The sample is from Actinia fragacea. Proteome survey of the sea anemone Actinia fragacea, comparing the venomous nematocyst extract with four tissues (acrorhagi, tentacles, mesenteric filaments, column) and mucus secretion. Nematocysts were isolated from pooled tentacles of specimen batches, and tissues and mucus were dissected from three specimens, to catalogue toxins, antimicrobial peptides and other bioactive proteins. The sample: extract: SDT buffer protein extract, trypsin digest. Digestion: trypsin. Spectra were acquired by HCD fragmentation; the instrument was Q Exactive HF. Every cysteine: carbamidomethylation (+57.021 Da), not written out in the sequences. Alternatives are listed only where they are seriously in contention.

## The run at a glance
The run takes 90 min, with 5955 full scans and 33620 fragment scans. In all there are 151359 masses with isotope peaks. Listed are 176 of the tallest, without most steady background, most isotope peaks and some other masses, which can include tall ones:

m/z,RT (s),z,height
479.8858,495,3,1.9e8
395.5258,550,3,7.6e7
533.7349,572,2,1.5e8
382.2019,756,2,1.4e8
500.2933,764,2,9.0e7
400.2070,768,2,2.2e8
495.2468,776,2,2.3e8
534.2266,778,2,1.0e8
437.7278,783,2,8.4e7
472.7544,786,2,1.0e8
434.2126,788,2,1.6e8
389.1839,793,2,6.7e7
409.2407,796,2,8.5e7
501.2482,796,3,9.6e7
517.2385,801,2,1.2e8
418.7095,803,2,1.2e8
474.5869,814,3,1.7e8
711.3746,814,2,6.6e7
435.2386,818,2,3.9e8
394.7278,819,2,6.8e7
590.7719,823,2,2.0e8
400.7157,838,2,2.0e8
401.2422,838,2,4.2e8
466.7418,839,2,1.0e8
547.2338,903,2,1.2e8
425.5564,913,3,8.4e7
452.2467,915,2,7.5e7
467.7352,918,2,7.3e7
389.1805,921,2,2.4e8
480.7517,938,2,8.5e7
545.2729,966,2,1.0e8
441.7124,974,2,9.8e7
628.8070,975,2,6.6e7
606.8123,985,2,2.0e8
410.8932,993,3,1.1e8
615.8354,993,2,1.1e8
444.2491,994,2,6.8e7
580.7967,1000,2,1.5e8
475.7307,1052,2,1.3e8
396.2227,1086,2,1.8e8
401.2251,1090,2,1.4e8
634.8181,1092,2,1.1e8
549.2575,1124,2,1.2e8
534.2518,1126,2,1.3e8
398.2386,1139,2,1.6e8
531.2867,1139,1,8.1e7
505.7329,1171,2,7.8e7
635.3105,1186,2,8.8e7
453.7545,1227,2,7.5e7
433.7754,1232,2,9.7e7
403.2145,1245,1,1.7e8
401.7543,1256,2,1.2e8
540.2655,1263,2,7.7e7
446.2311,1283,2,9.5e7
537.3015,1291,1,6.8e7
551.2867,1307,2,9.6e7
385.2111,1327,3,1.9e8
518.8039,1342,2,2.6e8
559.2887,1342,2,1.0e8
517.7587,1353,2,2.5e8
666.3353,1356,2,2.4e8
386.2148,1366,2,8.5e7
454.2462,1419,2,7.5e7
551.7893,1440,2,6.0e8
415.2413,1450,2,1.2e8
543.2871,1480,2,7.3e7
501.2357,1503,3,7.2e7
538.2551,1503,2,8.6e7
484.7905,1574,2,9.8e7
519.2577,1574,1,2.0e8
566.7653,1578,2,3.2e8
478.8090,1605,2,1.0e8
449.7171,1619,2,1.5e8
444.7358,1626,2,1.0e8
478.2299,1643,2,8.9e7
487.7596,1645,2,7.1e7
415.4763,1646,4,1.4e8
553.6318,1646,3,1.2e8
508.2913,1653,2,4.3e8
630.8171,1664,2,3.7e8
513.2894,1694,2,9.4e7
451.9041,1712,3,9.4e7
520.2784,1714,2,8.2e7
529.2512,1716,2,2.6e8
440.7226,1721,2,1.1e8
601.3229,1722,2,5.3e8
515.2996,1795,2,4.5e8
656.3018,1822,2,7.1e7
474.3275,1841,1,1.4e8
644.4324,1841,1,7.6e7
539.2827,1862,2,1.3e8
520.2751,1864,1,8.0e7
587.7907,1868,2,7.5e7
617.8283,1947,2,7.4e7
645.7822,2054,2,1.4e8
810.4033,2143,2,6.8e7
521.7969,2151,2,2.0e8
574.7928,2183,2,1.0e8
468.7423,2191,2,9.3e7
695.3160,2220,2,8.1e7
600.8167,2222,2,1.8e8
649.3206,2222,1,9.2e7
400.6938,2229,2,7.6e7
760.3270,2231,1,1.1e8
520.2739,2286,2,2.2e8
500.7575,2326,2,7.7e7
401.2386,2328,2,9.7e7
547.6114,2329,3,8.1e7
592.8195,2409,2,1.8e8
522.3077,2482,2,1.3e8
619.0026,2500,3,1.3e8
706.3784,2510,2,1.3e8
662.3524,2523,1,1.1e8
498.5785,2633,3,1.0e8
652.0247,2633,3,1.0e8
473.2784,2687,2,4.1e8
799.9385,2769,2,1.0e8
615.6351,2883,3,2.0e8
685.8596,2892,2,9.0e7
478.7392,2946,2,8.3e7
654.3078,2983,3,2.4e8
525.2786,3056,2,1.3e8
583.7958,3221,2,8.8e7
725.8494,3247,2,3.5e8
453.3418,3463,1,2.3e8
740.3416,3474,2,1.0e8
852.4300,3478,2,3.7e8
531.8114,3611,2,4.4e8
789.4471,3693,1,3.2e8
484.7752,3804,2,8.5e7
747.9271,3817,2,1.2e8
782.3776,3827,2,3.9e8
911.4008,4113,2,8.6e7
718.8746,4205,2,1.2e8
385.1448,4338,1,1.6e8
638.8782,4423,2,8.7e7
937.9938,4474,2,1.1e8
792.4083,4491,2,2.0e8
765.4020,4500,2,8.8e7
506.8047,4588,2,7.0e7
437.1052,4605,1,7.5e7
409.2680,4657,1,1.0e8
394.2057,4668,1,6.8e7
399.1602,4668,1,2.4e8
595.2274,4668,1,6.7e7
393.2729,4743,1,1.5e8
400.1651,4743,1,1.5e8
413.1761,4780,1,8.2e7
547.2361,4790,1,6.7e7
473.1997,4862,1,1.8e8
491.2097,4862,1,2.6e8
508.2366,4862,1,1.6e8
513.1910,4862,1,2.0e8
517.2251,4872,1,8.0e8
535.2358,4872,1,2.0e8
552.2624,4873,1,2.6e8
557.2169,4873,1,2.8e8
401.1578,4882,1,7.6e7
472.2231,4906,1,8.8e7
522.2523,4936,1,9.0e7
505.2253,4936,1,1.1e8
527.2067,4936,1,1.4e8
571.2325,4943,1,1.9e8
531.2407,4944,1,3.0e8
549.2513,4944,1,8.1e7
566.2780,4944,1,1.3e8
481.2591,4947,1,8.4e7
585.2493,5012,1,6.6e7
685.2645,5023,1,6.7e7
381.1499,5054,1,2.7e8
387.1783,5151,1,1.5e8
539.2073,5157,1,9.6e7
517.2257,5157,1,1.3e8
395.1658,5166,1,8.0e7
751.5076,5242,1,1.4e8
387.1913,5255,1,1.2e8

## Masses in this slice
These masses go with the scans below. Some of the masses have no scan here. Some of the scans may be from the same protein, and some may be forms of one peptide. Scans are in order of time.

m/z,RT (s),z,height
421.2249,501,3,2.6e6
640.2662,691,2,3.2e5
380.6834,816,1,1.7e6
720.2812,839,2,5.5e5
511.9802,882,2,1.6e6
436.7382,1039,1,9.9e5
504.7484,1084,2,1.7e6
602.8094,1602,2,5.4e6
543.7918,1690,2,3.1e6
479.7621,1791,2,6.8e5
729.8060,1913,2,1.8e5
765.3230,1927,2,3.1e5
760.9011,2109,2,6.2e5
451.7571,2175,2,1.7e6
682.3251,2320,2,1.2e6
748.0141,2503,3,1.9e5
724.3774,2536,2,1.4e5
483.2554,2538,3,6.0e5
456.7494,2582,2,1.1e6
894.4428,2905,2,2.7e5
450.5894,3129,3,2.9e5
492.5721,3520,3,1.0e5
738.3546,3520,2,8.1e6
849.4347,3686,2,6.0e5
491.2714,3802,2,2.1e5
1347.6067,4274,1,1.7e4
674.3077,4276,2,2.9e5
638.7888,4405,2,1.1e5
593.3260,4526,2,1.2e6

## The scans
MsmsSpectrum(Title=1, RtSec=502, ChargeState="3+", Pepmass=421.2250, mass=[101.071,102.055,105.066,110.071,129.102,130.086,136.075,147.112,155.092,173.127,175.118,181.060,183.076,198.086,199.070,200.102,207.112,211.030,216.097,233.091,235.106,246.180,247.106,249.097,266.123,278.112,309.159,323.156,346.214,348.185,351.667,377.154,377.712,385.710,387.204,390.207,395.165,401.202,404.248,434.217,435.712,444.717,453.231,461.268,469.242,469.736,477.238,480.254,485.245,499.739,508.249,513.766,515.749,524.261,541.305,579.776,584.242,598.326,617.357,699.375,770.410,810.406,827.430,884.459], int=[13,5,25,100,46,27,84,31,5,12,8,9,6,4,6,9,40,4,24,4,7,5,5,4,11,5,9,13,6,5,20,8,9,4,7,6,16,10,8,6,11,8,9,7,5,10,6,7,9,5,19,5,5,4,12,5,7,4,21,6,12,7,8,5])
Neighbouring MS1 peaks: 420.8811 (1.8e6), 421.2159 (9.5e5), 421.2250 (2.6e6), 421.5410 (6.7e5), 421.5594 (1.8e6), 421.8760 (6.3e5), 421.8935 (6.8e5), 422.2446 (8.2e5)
Ions assigned:
ion	m/z
y1	147.112
y2	246.180
y4	461.268
y6	617.357
y7(2+)	377.712
b2	266.123
b3	395.165
b3(2+)	198.086
b4	508.249
b5(2+)	323.156
b6(2+)	351.667
b7(2+)	401.202
b8(2+)	444.717
y1-H2O	129.102
y1-NH3	130.086
b2-NH3	249.097
b3-H2O	377.154
b8-H2O(2+)	435.712
b9-H2O(2+)	499.739
a4	480.254
int(SQ)	216.097
Q immonium	101.071
E immonium	102.055
H immonium	110.071
Putative peptide: HQEIHGVSQVK, near certain

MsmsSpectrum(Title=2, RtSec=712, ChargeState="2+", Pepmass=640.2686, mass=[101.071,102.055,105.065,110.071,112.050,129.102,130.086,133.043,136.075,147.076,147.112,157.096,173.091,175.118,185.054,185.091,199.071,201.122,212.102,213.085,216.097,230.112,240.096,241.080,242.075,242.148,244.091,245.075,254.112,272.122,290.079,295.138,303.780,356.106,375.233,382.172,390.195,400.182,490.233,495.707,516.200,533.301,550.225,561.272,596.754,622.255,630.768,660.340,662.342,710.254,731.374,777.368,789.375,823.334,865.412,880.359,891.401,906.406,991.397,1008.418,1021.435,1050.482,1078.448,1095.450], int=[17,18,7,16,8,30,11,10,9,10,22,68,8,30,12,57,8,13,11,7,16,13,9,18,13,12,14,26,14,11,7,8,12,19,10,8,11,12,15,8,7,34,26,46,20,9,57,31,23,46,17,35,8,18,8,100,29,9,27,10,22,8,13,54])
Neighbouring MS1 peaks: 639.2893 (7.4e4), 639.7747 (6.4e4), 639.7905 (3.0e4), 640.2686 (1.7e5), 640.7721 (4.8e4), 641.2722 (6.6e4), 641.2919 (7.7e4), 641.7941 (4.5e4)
Ions assigned:
ion	m/z
y1	147.112
y3	390.195
y4	550.225
y5	710.254
y6	823.334
y7	880.359
y8	1008.418
y9	1095.450
y10(2+)	596.754
b2	185.091
b3	272.122
b4	400.182
y1-H2O	129.102
y1-NH3	130.086
y8-NH3	991.397
y8-H2O(2+)	495.707
b3-H2O	254.112
b4-H2O	382.172
a2	157.096
int(SQ)	216.097
int(NE)	244.091
Q immonium	101.071
E immonium	102.055
C(cam) immonium	133.043
Putative peptide: SPSQGLCCNEK, near certain

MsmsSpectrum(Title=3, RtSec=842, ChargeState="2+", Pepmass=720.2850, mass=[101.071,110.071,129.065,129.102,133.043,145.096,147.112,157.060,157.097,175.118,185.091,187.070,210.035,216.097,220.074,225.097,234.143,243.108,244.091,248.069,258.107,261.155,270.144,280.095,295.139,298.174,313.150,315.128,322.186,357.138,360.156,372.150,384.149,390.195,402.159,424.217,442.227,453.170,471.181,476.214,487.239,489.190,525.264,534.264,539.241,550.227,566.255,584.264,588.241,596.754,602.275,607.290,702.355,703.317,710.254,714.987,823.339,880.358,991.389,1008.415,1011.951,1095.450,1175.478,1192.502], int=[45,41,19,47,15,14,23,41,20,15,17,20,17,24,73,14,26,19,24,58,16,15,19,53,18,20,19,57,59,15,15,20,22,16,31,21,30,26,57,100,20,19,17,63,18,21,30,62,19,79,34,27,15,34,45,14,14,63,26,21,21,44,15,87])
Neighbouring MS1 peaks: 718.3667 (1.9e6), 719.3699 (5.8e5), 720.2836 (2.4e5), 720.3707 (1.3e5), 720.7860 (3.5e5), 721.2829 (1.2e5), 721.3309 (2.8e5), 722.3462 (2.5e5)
Compared with scan 2, the neutral mass is about 160.03 Da heavier. Shared peaks include scan 2's y3, y4, y5, y6, y7, y8, y9 and y10(2+).
Ions assigned:
ion	m/z
y1	147.112
y3	390.195
y4	550.227
y5	710.254
y6	823.339
y7	880.358
y8	1008.415
y9	1095.450
y10	1192.502
y10(2+)	596.754
b2	248.069
y1-H2O	129.102
y8-NH3	991.389
y10-NH3	1175.478
y10-NH3(2+)	588.241
a1	133.043
a2	220.074
int(PSQ-H2O)	295.139
int(PSQ)	313.150
Q immonium	101.071
Putative peptide: CSPSQGLCCNEK, near certain

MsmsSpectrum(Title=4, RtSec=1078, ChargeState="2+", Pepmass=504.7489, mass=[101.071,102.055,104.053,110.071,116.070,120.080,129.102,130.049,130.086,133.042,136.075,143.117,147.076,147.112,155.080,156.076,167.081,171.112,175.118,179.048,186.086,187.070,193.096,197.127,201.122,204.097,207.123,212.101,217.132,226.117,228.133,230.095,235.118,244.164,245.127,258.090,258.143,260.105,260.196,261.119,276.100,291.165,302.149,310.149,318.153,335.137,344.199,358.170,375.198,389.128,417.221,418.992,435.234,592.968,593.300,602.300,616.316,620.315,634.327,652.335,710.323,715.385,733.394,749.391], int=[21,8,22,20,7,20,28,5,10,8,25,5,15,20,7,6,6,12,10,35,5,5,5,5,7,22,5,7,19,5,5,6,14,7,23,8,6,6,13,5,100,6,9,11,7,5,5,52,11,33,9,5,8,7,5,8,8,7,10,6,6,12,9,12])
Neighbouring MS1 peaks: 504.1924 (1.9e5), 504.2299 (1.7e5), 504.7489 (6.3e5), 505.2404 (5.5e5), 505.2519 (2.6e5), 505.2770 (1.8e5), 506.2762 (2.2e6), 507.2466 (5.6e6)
Ions assigned:
ion	m/z
y1	179.048
y2	276.100
y6	710.323
b2	171.112
b6	634.327
b7	733.394
y2-H2O	258.090
b6-H2O	616.316
b7-H2O	715.385
a2	143.117
int(PHTV)	435.234
Q immonium	101.071
H immonium	110.071
C(cam) immonium	133.042
Putative peptide: LGQPHTVPC, near certain

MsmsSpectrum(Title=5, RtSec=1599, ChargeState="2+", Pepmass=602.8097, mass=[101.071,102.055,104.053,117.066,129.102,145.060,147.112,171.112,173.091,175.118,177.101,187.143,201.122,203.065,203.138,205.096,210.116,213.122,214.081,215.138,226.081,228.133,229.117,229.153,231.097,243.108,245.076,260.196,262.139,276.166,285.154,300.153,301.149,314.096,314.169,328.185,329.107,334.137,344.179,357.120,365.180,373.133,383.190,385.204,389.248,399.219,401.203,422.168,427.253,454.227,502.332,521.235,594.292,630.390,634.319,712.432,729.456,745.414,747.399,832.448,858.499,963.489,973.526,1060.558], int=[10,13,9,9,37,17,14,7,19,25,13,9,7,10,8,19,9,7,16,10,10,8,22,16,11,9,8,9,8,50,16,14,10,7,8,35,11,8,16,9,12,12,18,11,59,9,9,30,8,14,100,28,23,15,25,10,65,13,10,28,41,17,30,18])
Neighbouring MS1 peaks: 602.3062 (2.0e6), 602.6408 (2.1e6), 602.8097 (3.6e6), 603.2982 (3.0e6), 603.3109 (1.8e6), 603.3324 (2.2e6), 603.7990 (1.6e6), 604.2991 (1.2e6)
Ions assigned:
ion	m/z
y1	175.118
y2	276.166
y3	389.248
y4	502.332
y6	729.456
y7	858.499
y8	973.526
y9	1060.558
b2	145.060
y6-NH3	712.432
b3-H2O	214.081
b4-H2O	329.107
a2	117.066
precursor-NH3(2+)	594.292
int(IT-CO)	187.143
int(SD)	203.065
int(IT)	215.138
int(QV)	228.133
int(DE)	245.076
int(DEQ)	373.133
Q immonium	101.071
E immonium	102.055
Putative peptide: GSSDEQVLITR, near certain

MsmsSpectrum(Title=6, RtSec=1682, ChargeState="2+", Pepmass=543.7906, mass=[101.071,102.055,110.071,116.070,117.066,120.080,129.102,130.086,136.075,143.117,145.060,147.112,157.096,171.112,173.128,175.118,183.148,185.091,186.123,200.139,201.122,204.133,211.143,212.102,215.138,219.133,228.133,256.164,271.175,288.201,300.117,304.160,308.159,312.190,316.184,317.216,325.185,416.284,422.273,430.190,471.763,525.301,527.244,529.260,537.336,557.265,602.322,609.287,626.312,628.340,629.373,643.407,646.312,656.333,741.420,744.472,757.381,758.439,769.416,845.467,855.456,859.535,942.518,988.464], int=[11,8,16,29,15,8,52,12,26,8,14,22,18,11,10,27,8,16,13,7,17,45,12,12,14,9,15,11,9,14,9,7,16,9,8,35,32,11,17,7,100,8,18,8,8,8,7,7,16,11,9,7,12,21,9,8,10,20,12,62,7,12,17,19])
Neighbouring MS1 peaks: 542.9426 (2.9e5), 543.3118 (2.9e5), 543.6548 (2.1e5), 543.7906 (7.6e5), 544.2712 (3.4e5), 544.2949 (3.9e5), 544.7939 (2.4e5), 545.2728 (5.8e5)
Ions assigned:
ion	m/z
y1	147.112
y2	204.133
y3	317.216
y4	416.284
y6	643.407
y7	758.439
y8	845.467
y9	942.518
y9(2+)	471.763
b2	145.060
y1-H2O	129.102
y1-NH3	130.086
y2-H2O	186.123
a2	117.066
int(PSD)	300.117
int(SDNL)	430.190
int(PSDNL)	527.244
int(PSDNLV)	626.312
Putative peptide: GSPSDNLVIGK, near certain

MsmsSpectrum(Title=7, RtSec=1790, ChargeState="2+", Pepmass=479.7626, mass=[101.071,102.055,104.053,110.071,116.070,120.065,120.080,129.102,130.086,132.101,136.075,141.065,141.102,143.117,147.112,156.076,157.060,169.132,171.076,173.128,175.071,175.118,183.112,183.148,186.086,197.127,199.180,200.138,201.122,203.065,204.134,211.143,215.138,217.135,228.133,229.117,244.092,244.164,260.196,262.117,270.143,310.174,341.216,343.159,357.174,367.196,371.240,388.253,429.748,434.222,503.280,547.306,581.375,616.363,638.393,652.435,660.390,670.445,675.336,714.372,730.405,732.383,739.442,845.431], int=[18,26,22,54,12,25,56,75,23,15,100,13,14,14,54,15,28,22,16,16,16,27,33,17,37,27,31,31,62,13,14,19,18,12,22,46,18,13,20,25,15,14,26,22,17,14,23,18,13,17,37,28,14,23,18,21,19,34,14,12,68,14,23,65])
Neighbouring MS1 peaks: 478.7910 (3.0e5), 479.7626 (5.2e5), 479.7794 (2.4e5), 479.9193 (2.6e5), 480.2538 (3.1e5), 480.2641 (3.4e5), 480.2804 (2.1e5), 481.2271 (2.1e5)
Ions assigned:
ion	m/z
y1	147.112
y2	260.196
y3	388.253
y4	503.280
y5	616.363
y6	730.405
y7	845.431
b2	229.117
b3	343.159
y1-H2O	129.102
y1-NH3	130.086
a2	201.122
int(LDQ)	357.174
Q immonium	101.071
Putative peptide: LDNLDQLK, near certain

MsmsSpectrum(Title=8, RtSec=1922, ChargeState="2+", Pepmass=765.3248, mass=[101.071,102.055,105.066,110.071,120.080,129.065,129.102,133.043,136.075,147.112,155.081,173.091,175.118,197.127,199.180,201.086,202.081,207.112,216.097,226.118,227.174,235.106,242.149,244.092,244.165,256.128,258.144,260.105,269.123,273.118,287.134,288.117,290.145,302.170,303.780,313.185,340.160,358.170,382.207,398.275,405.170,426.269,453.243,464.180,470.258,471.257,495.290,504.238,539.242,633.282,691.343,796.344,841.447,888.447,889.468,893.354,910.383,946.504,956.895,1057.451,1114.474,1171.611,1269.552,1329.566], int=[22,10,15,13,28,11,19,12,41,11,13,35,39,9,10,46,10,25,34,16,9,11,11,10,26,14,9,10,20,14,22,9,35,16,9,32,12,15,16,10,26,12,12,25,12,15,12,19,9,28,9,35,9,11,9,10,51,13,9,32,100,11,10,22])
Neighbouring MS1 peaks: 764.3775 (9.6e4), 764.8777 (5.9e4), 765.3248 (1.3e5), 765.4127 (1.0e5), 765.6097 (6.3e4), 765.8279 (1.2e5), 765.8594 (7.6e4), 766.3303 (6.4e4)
Ions assigned:
ion	m/z
y1	175.118
y2	290.145
y3	405.170
y4	504.238
y5	633.282
y6	796.344
y7	910.383
y8	1057.451
y9	1114.474
y11	1329.566
b2	201.086
b3	288.117
y2-NH3	273.118
y7-NH3	893.354
a2	173.091
int(SQ)	216.097
Q immonium	101.071
E immonium	102.055
F immonium	120.080
Y immonium	136.075
Putative peptide: AESQGFNYEVDDR, near certain

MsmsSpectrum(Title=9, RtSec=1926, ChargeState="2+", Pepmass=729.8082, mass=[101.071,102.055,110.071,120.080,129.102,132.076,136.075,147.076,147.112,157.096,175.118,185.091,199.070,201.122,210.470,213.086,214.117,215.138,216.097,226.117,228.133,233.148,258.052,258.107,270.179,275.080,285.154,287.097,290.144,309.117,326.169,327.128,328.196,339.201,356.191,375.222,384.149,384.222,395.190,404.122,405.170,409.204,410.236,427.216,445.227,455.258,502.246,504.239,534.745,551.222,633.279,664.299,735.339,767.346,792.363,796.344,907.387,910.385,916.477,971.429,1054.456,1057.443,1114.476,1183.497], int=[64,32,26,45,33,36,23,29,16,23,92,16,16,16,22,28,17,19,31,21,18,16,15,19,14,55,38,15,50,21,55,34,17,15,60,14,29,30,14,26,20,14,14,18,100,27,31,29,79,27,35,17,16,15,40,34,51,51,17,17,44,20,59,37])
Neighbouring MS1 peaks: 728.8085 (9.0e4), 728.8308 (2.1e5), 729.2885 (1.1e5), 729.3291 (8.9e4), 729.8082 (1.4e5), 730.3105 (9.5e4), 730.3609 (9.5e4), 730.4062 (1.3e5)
Relative to scan 8, the neutral mass is about 71.03 Da lighter. Shared peaks include scan 8's y2, y3, y4, y5, y6, y7, y8 and y9.
Ions assigned:
ion	m/z
y1	175.118
y2	290.144
y3	405.170
y4	504.239
y5	633.279
y6	796.344
y7	910.385
y8	1057.443
y9	1114.476
b2-H2O	199.070
b3-H2O	327.128
b4-H2O	384.149
a1	102.055
Q immonium	101.071
F immonium	120.080
Y immonium	136.075
Putative peptide: ESQGFNYEVDDR, near certain

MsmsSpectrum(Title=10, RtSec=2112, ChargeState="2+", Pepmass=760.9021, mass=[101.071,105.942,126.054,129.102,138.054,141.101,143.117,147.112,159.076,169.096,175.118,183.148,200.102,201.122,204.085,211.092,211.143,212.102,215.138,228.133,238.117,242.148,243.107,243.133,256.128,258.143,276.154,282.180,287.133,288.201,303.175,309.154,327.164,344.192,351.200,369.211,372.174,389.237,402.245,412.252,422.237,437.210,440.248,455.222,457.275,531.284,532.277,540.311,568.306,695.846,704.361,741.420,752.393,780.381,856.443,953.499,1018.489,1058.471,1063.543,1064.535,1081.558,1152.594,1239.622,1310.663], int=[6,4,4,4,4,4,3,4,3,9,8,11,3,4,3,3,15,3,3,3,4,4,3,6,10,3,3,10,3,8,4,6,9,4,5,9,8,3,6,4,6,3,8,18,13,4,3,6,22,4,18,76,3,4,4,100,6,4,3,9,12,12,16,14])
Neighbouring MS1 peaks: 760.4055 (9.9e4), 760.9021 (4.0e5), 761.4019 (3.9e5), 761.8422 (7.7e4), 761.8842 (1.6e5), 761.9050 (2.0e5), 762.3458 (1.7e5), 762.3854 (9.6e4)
Ions assigned:
ion	m/z
y1	175.118
y2	303.175
y3	402.245
y4	531.284
y6	741.420
y7	856.443
y8	953.499
y9	1081.558
y10	1152.594
y11	1239.622
y12	1310.663
y13(2+)	704.361
b2	211.143
b3	282.180
b4	369.211
b5	440.248
b6	568.306
b8	780.381
y9-H2O	1063.543
y9-NH3	1064.535
y9-H2O(2+)	532.277
y13-NH3(2+)	695.846
b4-H2O	351.200
b5-H2O	422.237
a2	183.148
a5	412.252
a6	540.311
precursor-NH3(2+)	752.393
int(PA-CO)	141.101
int(AS)	159.076
int(PA)	169.096
int(AQ)	200.102
int(IE-CO)	215.138
int(VQ)	228.133
int(PAS-H2O)	238.117
int(IE)	243.133
int(PAS)	256.128
int(SAQ)	287.133
int(PASA)	327.164
int(PASAQ)	455.222
Q immonium	101.071
Putative peptide: LPASAQPDPIEVQR, near certain

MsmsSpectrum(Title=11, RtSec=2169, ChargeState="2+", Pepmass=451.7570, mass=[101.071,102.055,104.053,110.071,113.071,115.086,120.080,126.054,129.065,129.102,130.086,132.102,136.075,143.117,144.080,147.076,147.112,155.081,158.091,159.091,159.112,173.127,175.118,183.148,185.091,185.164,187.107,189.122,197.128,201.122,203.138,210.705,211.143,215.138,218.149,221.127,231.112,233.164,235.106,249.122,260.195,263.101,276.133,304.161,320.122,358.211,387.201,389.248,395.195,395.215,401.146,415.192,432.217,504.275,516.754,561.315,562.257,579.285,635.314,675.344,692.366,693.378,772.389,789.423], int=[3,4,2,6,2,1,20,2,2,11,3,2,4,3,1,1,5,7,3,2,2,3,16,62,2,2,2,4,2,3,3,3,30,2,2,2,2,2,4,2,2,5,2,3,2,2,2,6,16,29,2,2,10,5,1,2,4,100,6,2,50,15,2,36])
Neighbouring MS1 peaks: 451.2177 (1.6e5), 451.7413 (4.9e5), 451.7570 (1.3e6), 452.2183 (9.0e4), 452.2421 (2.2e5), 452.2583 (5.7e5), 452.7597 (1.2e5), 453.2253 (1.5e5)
Ions assigned:
ion	m/z
y1	175.118
y2	304.161
y3	432.217
y4	579.285
y5	692.366
y6	789.423
y6(2+)	395.215
b2	211.143
y1-NH3	158.091
y3-NH3	415.192
y4-NH3	562.257
y5-NH3	675.344
y6-NH3	772.389
a2	183.148
int(FQ)	276.133
int(PIF)	358.211
Q immonium	101.071
E immonium	102.055
F immonium	120.080
Putative peptide: LPIFQER, near certain

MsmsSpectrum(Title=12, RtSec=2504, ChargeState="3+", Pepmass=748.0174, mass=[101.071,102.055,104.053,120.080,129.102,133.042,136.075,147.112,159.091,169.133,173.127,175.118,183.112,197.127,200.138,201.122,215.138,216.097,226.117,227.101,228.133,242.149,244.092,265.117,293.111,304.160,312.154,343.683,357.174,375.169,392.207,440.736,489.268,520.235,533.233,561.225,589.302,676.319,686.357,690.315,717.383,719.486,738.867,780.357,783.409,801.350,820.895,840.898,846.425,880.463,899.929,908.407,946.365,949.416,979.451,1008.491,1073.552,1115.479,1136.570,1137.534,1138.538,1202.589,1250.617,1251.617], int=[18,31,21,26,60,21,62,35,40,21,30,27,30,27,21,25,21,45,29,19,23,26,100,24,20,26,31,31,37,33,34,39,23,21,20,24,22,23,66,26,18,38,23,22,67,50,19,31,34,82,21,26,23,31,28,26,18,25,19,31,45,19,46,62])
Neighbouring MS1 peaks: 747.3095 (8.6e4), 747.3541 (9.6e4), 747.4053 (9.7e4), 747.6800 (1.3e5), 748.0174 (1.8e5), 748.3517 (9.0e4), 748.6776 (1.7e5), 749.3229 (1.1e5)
Ions assigned:
ion	m/z
y1	175.118
y5	589.302
y6	686.357
y6(2+)	343.683
y7	783.409
y7(2+)	392.207
y8	880.463
y8(2+)	440.736
y16(2+)	840.898
b6	561.225
a6	533.233
Q immonium	101.071
E immonium	102.055
Y immonium	136.075
Putative peptide: GGPEGYPGPSYGNQPPPPYPGR via the M+1 peak, very likely

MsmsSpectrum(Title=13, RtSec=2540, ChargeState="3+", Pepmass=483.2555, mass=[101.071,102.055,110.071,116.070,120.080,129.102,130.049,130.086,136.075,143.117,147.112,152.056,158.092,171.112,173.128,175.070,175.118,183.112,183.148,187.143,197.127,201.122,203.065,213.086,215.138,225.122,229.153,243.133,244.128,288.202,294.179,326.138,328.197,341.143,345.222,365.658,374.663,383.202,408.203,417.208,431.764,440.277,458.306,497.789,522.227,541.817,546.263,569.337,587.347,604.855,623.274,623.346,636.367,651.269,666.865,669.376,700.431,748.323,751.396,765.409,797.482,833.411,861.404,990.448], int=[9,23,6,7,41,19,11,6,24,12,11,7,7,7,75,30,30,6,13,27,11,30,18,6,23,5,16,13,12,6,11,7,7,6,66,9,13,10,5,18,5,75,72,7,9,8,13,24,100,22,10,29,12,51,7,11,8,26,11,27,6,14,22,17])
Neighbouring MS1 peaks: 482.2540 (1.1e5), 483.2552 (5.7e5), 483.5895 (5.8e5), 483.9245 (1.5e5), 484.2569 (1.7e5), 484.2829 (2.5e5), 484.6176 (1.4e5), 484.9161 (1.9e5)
Ions assigned:
ion	m/z
y1	175.118
y2	288.202
y3	345.222
y4	458.306
y5	587.347
y5(2+)	294.179
y6	700.431
y7	797.482
y9(2+)	541.817
y10(2+)	623.346
y11(2+)	666.865
b2	203.065
b4	522.227
b5	651.269
b5(2+)	326.138
b6	748.323
b6(2+)	374.663
b7	861.404
b8	990.448
y1-NH3	158.092
y3-NH3	328.197
y5-H2O	569.337
b6-H2O(2+)	365.658
a2	175.070
a5	623.274
a7	833.411
int(LG-CO)	143.117
int(LG)	171.112
int(IE-CO)	215.138
int(IE-H2O)	225.122
int(IE)	243.133
int(REP)	383.202
int(YREP)	546.263
E immonium	102.055
Y immonium	136.075
Putative peptide: DSYREPIELGIR, near certain

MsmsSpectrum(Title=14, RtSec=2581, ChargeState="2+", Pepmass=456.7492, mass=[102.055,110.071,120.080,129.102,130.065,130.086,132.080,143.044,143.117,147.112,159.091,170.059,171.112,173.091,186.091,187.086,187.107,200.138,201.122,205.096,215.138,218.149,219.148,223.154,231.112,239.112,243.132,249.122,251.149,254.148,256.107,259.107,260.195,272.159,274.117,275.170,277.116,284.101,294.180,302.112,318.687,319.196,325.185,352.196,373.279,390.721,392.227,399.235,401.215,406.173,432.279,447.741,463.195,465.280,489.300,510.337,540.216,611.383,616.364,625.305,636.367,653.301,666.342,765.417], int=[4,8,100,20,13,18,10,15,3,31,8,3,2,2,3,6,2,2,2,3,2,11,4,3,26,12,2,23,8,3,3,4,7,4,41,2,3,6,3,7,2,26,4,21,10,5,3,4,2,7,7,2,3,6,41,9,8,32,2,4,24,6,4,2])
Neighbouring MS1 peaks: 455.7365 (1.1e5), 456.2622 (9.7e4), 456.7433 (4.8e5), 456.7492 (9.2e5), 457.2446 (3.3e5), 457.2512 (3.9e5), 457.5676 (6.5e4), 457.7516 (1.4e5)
Ions assigned:
ion	m/z
y1	147.112
y2	260.195
y3	373.279
y4	510.337
y5	611.383
y6(2+)	399.235
b2	302.112
b4	540.216
b5	653.301
y1-H2O	129.102
y1-NH3	130.086
y6-NH3(2+)	390.721
b2-H2O	284.101
a2	274.117
a5	625.305
precursor-H2O(2+)	447.741
int(THL)	352.196
int(THLL)	465.280
H immonium	110.071
W immonium	159.091
Putative peptide: DWTHLLK, near certain

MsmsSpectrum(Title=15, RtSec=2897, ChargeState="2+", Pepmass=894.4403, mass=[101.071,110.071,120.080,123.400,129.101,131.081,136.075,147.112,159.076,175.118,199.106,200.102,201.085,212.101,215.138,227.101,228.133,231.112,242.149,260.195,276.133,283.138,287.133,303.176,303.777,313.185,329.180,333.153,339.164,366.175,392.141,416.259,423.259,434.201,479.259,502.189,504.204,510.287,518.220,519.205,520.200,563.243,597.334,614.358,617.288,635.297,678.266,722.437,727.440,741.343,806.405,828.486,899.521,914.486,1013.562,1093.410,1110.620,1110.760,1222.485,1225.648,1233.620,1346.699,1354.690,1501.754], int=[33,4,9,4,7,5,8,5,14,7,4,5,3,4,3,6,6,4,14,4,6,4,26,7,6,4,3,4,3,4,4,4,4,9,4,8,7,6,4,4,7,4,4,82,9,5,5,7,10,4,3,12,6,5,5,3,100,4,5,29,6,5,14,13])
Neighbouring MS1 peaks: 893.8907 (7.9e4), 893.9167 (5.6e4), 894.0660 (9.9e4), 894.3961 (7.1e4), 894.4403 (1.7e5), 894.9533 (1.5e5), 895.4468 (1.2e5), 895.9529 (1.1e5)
Ions assigned:
ion	m/z
y1	175.118
y2	303.176
y3	416.259
y5	614.358
y6	727.440
y7	828.486
y8	899.521
y9	1013.562
y10	1110.620
y11	1225.648
y12	1354.690
y13	1501.754
b2	159.076
b3	287.133
b4	434.201
b5	563.243
b6	678.266
y5-NH3	597.334
y14-H2O(2+)	806.405
a2	131.081
int(PT)	199.106
int(AQ)	200.102
int(PN)	212.101
int(TI)	215.138
int(LQ)	242.149
int(QF)	276.133
int(PNA)	283.138
int(FED)	392.141
int(QFED)	520.200
Q immonium	101.071
F immonium	120.080
Putative peptide: SAQFEDPNATIPTLQR, very likely

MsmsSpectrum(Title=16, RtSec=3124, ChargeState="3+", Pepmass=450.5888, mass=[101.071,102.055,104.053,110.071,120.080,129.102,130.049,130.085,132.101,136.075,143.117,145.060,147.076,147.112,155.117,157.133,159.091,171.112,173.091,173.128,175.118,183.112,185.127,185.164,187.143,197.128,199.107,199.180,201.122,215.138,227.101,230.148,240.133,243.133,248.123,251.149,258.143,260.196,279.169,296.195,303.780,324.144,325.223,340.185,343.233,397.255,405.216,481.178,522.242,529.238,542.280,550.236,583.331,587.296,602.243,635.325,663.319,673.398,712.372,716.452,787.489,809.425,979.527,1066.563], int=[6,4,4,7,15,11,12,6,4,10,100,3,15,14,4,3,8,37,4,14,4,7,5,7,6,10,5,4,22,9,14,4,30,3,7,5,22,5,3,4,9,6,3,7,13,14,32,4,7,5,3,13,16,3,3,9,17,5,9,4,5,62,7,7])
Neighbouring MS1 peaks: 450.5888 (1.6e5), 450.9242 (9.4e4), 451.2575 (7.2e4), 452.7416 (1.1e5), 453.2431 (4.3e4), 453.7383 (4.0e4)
Ions assigned:
ion	m/z
y1	147.112
y2	260.196
y3	397.255
y4	583.331
y5	712.372
y6	809.425
y6(2+)	405.216
y8	979.527
y9	1066.563
b2	171.112
y1-H2O	129.102
y1-NH3	130.085
a2	143.117
int(SG)	145.060
int(LS-CO)	173.128
int(LS-H2O)	183.112
int(PE-CO)	199.107
int(LS)	201.122
int(PE)	227.101
int(LSG-H2O)	240.133
int(HL)	251.149
int(LSG)	258.143
int(WH)	324.144
int(IPE)	340.185
int(PEWH)	550.236
int(PEWHL)	663.319
E immonium	102.055
H immonium	110.071
W immonium	159.091
Putative peptide: AVLSGIPEWHLK, near certain

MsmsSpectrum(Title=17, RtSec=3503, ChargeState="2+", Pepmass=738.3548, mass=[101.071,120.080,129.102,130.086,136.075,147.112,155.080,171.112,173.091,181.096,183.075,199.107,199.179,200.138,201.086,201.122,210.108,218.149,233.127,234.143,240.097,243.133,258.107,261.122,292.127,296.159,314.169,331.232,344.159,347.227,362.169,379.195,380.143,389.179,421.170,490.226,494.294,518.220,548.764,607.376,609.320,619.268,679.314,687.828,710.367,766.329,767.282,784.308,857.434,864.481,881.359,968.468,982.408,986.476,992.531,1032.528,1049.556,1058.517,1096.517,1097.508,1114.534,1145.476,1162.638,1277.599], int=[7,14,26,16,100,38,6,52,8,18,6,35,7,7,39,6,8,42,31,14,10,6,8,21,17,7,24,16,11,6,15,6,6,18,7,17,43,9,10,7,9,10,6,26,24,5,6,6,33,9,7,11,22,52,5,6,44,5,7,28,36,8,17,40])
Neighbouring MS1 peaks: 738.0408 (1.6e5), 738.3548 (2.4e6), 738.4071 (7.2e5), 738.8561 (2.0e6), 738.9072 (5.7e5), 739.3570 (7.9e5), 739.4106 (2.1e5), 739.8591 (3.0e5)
Ions assigned:
ion	m/z
y1	147.112
y2	218.149
y3	331.232
y4	494.294
y5	609.320
y6	710.367
y7	857.434
y8	986.476
y9	1114.534
y10	1277.599
y11(2+)	687.828
b2	199.107
b3	362.169
b4	490.226
b5	619.268
b6	766.329
b8	982.408
b9	1145.476
y1-H2O	129.102
y1-NH3	130.086
y2-H2O	200.138
y2-NH3	201.122
y8-H2O	968.468
y9-H2O	1096.517
y9-NH3	1097.508
y9-H2O(2+)	548.764
y11-NH3(2+)	679.314
b2-H2O	181.096
b3-H2O	344.159
a2	171.112
int(PY-CO)	233.127
int(QE-H2O)	240.097
int(QE)	258.107
int(PY)	261.122
int(YQ)	292.127
int(TDY)	380.143
int(PYQ)	389.179
int(YQE)	421.170
int(PYQE)	518.220
Q immonium	101.071
F immonium	120.080
Y immonium	136.075
Putative peptide: TPYQEFTDYLAK, near certain

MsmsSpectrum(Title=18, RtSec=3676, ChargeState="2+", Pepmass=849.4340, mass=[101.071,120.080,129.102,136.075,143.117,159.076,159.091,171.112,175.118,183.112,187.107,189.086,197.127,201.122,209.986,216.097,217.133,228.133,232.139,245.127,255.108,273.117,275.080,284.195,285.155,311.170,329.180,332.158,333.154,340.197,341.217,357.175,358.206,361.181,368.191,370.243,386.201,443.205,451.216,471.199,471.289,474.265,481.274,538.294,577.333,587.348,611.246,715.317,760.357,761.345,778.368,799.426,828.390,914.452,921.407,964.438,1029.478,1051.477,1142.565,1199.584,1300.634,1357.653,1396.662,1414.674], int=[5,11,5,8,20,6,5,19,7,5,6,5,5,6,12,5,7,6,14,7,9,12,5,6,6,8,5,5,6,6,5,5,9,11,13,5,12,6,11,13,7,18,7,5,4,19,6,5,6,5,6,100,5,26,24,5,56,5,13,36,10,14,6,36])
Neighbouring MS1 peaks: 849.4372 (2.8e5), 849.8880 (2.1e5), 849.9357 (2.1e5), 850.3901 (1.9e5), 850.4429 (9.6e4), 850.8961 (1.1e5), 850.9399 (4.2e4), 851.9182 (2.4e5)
Ions assigned:
ion	m/z
y1	175.118
y2	232.139
y3	361.181
y4	474.265
y5	587.348
y7	799.426
y8	914.452
y9	1029.478
y10	1142.565
y11	1199.584
y12	1300.634
y13	1357.653
y14	1414.674
b2	171.112
b3	284.195
b4	341.217
y14-H2O	1396.662
b6-H2O	481.274
b7-H2O	538.294
a2	143.117
int(GT)	159.076
int(GGT)	216.097
int(IGG)	228.133
int(GGTG)	273.117
int(IGGT)	329.180
Putative peptide: GIIGGTGIDDPDILEGR, near certain

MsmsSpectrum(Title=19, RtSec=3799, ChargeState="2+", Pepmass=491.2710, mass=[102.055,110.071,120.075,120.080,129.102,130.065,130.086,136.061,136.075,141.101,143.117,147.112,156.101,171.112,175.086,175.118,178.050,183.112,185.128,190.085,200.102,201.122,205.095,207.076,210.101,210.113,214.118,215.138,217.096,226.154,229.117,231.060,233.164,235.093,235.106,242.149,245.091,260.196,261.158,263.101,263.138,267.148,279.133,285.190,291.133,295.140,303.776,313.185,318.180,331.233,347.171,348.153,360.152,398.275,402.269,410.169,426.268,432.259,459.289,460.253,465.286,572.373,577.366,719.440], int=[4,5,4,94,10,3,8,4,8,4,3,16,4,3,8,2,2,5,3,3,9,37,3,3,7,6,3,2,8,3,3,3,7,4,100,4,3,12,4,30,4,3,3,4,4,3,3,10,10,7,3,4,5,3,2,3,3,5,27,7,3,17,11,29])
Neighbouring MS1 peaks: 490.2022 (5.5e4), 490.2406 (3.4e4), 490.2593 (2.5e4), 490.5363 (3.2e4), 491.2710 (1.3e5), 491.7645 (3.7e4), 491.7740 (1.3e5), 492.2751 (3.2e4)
Ions assigned:
ion	m/z
y1	147.112
y2	260.196
y3	331.233
y4	402.269
y5	459.289
y6	572.373
y7	719.440
b2	263.101
b3	410.169
y1-H2O	129.102
y1-NH3	130.086
b2-H2O	245.091
a2	235.106
int(LG-CO)	143.117
int(LG)	171.112
int(AL)	185.128
int(GAA)	200.102
int(FL-CO)	233.164
int(LGA)	242.149
int(FL)	261.158
int(LGAA)	313.185
int(FLG)	318.180
F immonium	120.080
Putative peptide: DFFLGAALK, near certain

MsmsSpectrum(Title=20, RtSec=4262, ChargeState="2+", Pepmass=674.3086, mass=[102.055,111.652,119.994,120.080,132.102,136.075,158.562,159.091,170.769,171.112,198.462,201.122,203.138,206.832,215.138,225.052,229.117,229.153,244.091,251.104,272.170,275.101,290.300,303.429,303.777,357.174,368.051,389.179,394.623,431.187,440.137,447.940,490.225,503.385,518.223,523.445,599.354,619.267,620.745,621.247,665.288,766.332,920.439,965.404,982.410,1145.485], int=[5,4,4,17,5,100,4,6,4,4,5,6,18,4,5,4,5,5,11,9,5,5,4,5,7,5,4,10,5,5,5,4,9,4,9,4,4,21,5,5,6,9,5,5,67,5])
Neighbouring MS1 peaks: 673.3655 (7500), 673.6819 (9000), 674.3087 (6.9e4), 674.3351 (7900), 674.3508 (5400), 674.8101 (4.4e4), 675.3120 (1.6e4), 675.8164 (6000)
Against scan 17, this peptide measures about 128.09 Da lighter. Shared peaks include scan 17's b4, b5, b6, b8 and b9. Shifted by that mass: scan 17's y3 to 203.138 (y2 here).
Ions assigned:
ion	m/z
y2	203.138
b4	490.225
b5	619.267
b6	766.332
b8	982.410
b9	1145.485
a2	171.112
precursor-H2O(2+)	665.288
int(PYQ)	389.179
int(PYQE)	518.223
E immonium	102.055
F immonium	120.080
Y immonium	136.075
Putative peptide: TPYQEFTDYLA, near certain

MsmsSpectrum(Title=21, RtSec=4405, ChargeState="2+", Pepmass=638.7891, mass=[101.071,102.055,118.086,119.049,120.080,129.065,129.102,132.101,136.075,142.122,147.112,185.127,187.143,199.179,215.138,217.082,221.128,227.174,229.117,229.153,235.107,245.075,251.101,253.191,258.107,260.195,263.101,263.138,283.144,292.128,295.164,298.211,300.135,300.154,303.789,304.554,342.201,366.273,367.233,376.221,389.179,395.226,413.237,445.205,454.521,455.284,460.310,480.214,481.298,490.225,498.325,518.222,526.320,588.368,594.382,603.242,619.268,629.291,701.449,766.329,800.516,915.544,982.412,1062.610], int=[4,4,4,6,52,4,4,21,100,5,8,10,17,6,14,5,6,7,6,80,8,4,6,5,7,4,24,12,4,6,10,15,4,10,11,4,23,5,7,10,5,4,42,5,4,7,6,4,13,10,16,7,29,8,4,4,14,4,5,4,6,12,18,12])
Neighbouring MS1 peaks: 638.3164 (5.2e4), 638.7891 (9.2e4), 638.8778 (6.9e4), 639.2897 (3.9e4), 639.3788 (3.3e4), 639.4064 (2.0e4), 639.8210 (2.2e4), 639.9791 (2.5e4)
Compared with scan 20, this peptide measures about 71.04 Da lighter. Recurring here: scan 20's b4, b5, b6 and b8. Moved by the same mass: that scan's y2 to 132.101 (y1 here).
Ions assigned:
ion	m/z
y1	132.101
y2	295.164
b4	490.225
b5	619.268
b6	766.329
b8	982.412
int(PYQ)	389.179
int(PYQE)	518.222
Q immonium	101.071
E immonium	102.055
F immonium	120.080
Y immonium	136.075
Putative peptide: TPYQEFTDYL, likely

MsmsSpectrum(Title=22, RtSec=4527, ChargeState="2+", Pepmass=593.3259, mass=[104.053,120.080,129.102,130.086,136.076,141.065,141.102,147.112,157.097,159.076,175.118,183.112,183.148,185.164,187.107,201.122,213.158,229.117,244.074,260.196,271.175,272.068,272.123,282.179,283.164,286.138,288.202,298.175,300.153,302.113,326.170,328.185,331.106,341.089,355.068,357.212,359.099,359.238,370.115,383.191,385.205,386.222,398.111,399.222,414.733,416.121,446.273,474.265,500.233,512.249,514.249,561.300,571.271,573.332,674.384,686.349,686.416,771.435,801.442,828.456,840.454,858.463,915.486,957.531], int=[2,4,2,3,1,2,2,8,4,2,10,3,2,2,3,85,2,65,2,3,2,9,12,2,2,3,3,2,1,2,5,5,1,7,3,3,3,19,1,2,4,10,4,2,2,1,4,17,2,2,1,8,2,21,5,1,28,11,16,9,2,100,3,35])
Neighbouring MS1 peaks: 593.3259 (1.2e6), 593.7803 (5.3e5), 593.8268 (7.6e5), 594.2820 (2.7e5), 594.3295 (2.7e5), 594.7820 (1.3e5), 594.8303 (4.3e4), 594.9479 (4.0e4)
Ions assigned:
ion	m/z
y1	175.118
y2	288.202
y3	359.238
y4	474.265
y5	573.332
y6	686.416
y7	801.442
y8	858.463
y9	957.531
b2	229.117
b3	328.185
b4	385.205
b5	500.233
y2-NH3	271.175
y8-H2O	840.454
a2	201.122
a4	357.212
int(VG-CO)	129.102
int(VG)	157.097
int(LV-CO)	185.164
int(LV)	213.158
int(VGD)	272.123
int(GDL)	286.138
int(DAI)	300.153
int(LVDA)	399.222
Putative peptide: DLVGDLVDAIR, near certain

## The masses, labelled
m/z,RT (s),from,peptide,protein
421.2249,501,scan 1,HQEIHGVSQVK,Sperm-associated antigen 8-like (A0A6P8J3J4)
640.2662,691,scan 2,SPSQGLCCNEK,ADAM10 endopeptidase (A0A6P8J5X0)
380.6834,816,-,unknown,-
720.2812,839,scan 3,CSPSQGLCCNEK,ADAM10 endopeptidase (A0A6P8J5X0)
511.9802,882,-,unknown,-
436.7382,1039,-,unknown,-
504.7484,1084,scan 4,LGQPHTVPC,Small ribosomal subunit protein uS5 (A0A6P8HCJ6)
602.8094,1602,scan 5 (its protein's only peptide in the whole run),GSSDEQVLITR,F-actin-capping protein subunit alpha (A0A6P8JA57) (rests on one peptide)
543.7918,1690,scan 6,GSPSDNLVIGK,S-methyl-5'-thioadenosine phosphorylase (A0A6P8I522)
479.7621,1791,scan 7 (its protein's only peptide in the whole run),LDNLDQLK,Mitochondrial import receptor subunit TOM20 homolog (A0A6P8HEL8) (rests on one peptide)
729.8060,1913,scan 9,ESQGFNYEVDDR,"NADH dehydrogenase [ubiquinone] iron-sulfur protein 4, mitochondrial (A0A6P8I6V3)"
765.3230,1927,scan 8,AESQGFNYEVDDR,"NADH dehydrogenase [ubiquinone] iron-sulfur protein 4, mitochondrial (A0A6P8I6V3)"
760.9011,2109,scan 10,LPASAQPDPIEVQR,Radial spoke head protein 3 homolog (A0A6P8ISN2)
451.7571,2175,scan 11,LPIFQER,alpha-L-fucosidase (A0A6P8I4V7)
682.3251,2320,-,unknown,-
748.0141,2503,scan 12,GGPEGYPGPSYGNQPPPPYPGR via the M+1 peak,ADAM10 endopeptidase (A0A6P8J5X0)
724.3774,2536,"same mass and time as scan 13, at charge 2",DSYREPIELGIR,Sperm-associated antigen 8-like (A0A6P8J3J4)
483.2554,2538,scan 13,DSYREPIELGIR,Sperm-associated antigen 8-like (A0A6P8J3J4)
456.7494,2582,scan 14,DWTHLLK,S-methyl-5'-thioadenosine phosphorylase (A0A6P8I522)
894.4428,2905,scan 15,SAQFEDPNATIPTLQR,Sperm-associated antigen 8-like (A0A6P8J3J4)
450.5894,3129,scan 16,AVLSGIPEWHLK,"NADH dehydrogenase [ubiquinone] iron-sulfur protein 4, mitochondrial (A0A6P8I6V3)"
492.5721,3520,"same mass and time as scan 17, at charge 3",TPYQEFTDYLAK,Small ribosomal subunit protein uS5 (A0A6P8HCJ6)
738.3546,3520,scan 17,TPYQEFTDYLAK,Small ribosomal subunit protein uS5 (A0A6P8HCJ6)
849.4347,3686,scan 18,GIIGGTGIDDPDILEGR,S-methyl-5'-thioadenosine phosphorylase (A0A6P8I522)
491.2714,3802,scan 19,DFFLGAALK,Small ribosomal subunit protein uS5 (A0A6P8HCJ6)
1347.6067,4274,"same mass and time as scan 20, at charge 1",TPYQEFTDYLA,Small ribosomal subunit protein uS5 (A0A6P8HCJ6)
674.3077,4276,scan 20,TPYQEFTDYLA,Small ribosomal subunit protein uS5 (A0A6P8HCJ6)
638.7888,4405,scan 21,TPYQEFTDYL (uncertain),"Small ribosomal subunit protein uS5 (A0A6P8HCJ6), if the peptide is right"
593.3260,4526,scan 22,DLVGDLVDAIR,alpha-L-fucosidase (A0A6P8I4V7)

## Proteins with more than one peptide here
- Scans 1, 13 and 15: 3 peptides of Sperm-associated antigen 8-like (LOC116306643, A0A6P8J3J4, Actinia tenebrosa). These scans cover residues 27-42, 65-76 and 148-158 of its 189 residues.
- Scans 2, 3 and 12: 3 peptides of ADAM10 endopeptidase (LOC116308772, A0A6P8J5X0, Actinia tenebrosa). These scans cover residues 502-513 and 731-752 of its 760 residues.
- Scans 4, 17, 19 and 20: 4 peptides of Small ribosomal subunit protein uS5 (LOC116291172, A0A6P8HCJ6, Actinia tenebrosa). These scans cover residues 79-87, 158-166 and 248-259 of its 276 residues. Scan 21 may belong here too.
- Scans 6, 14 and 18: 3 peptides of S-methyl-5'-thioadenosine phosphorylase (LOC116299159, A0A6P8I522, Actinia tenebrosa). These scans cover residues 9-25, 35-45 and 258-264 of its 279 residues.
- Scans 8, 9 and 16: 3 peptides of NADH dehydrogenase [ubiquinone] iron-sulfur protein 4, mitochondrial (LOC116296806, A0A6P8I6V3, Actinia tenebrosa). These scans cover residues 56-67 and 132-144 of its 169 residues.
- Scans 11 and 22: 2 peptides of alpha-L-fucosidase (LOC116295976, A0A6P8I4V7, Actinia tenebrosa). These scans cover residues 149-159 and 335-341 of its 453 residues.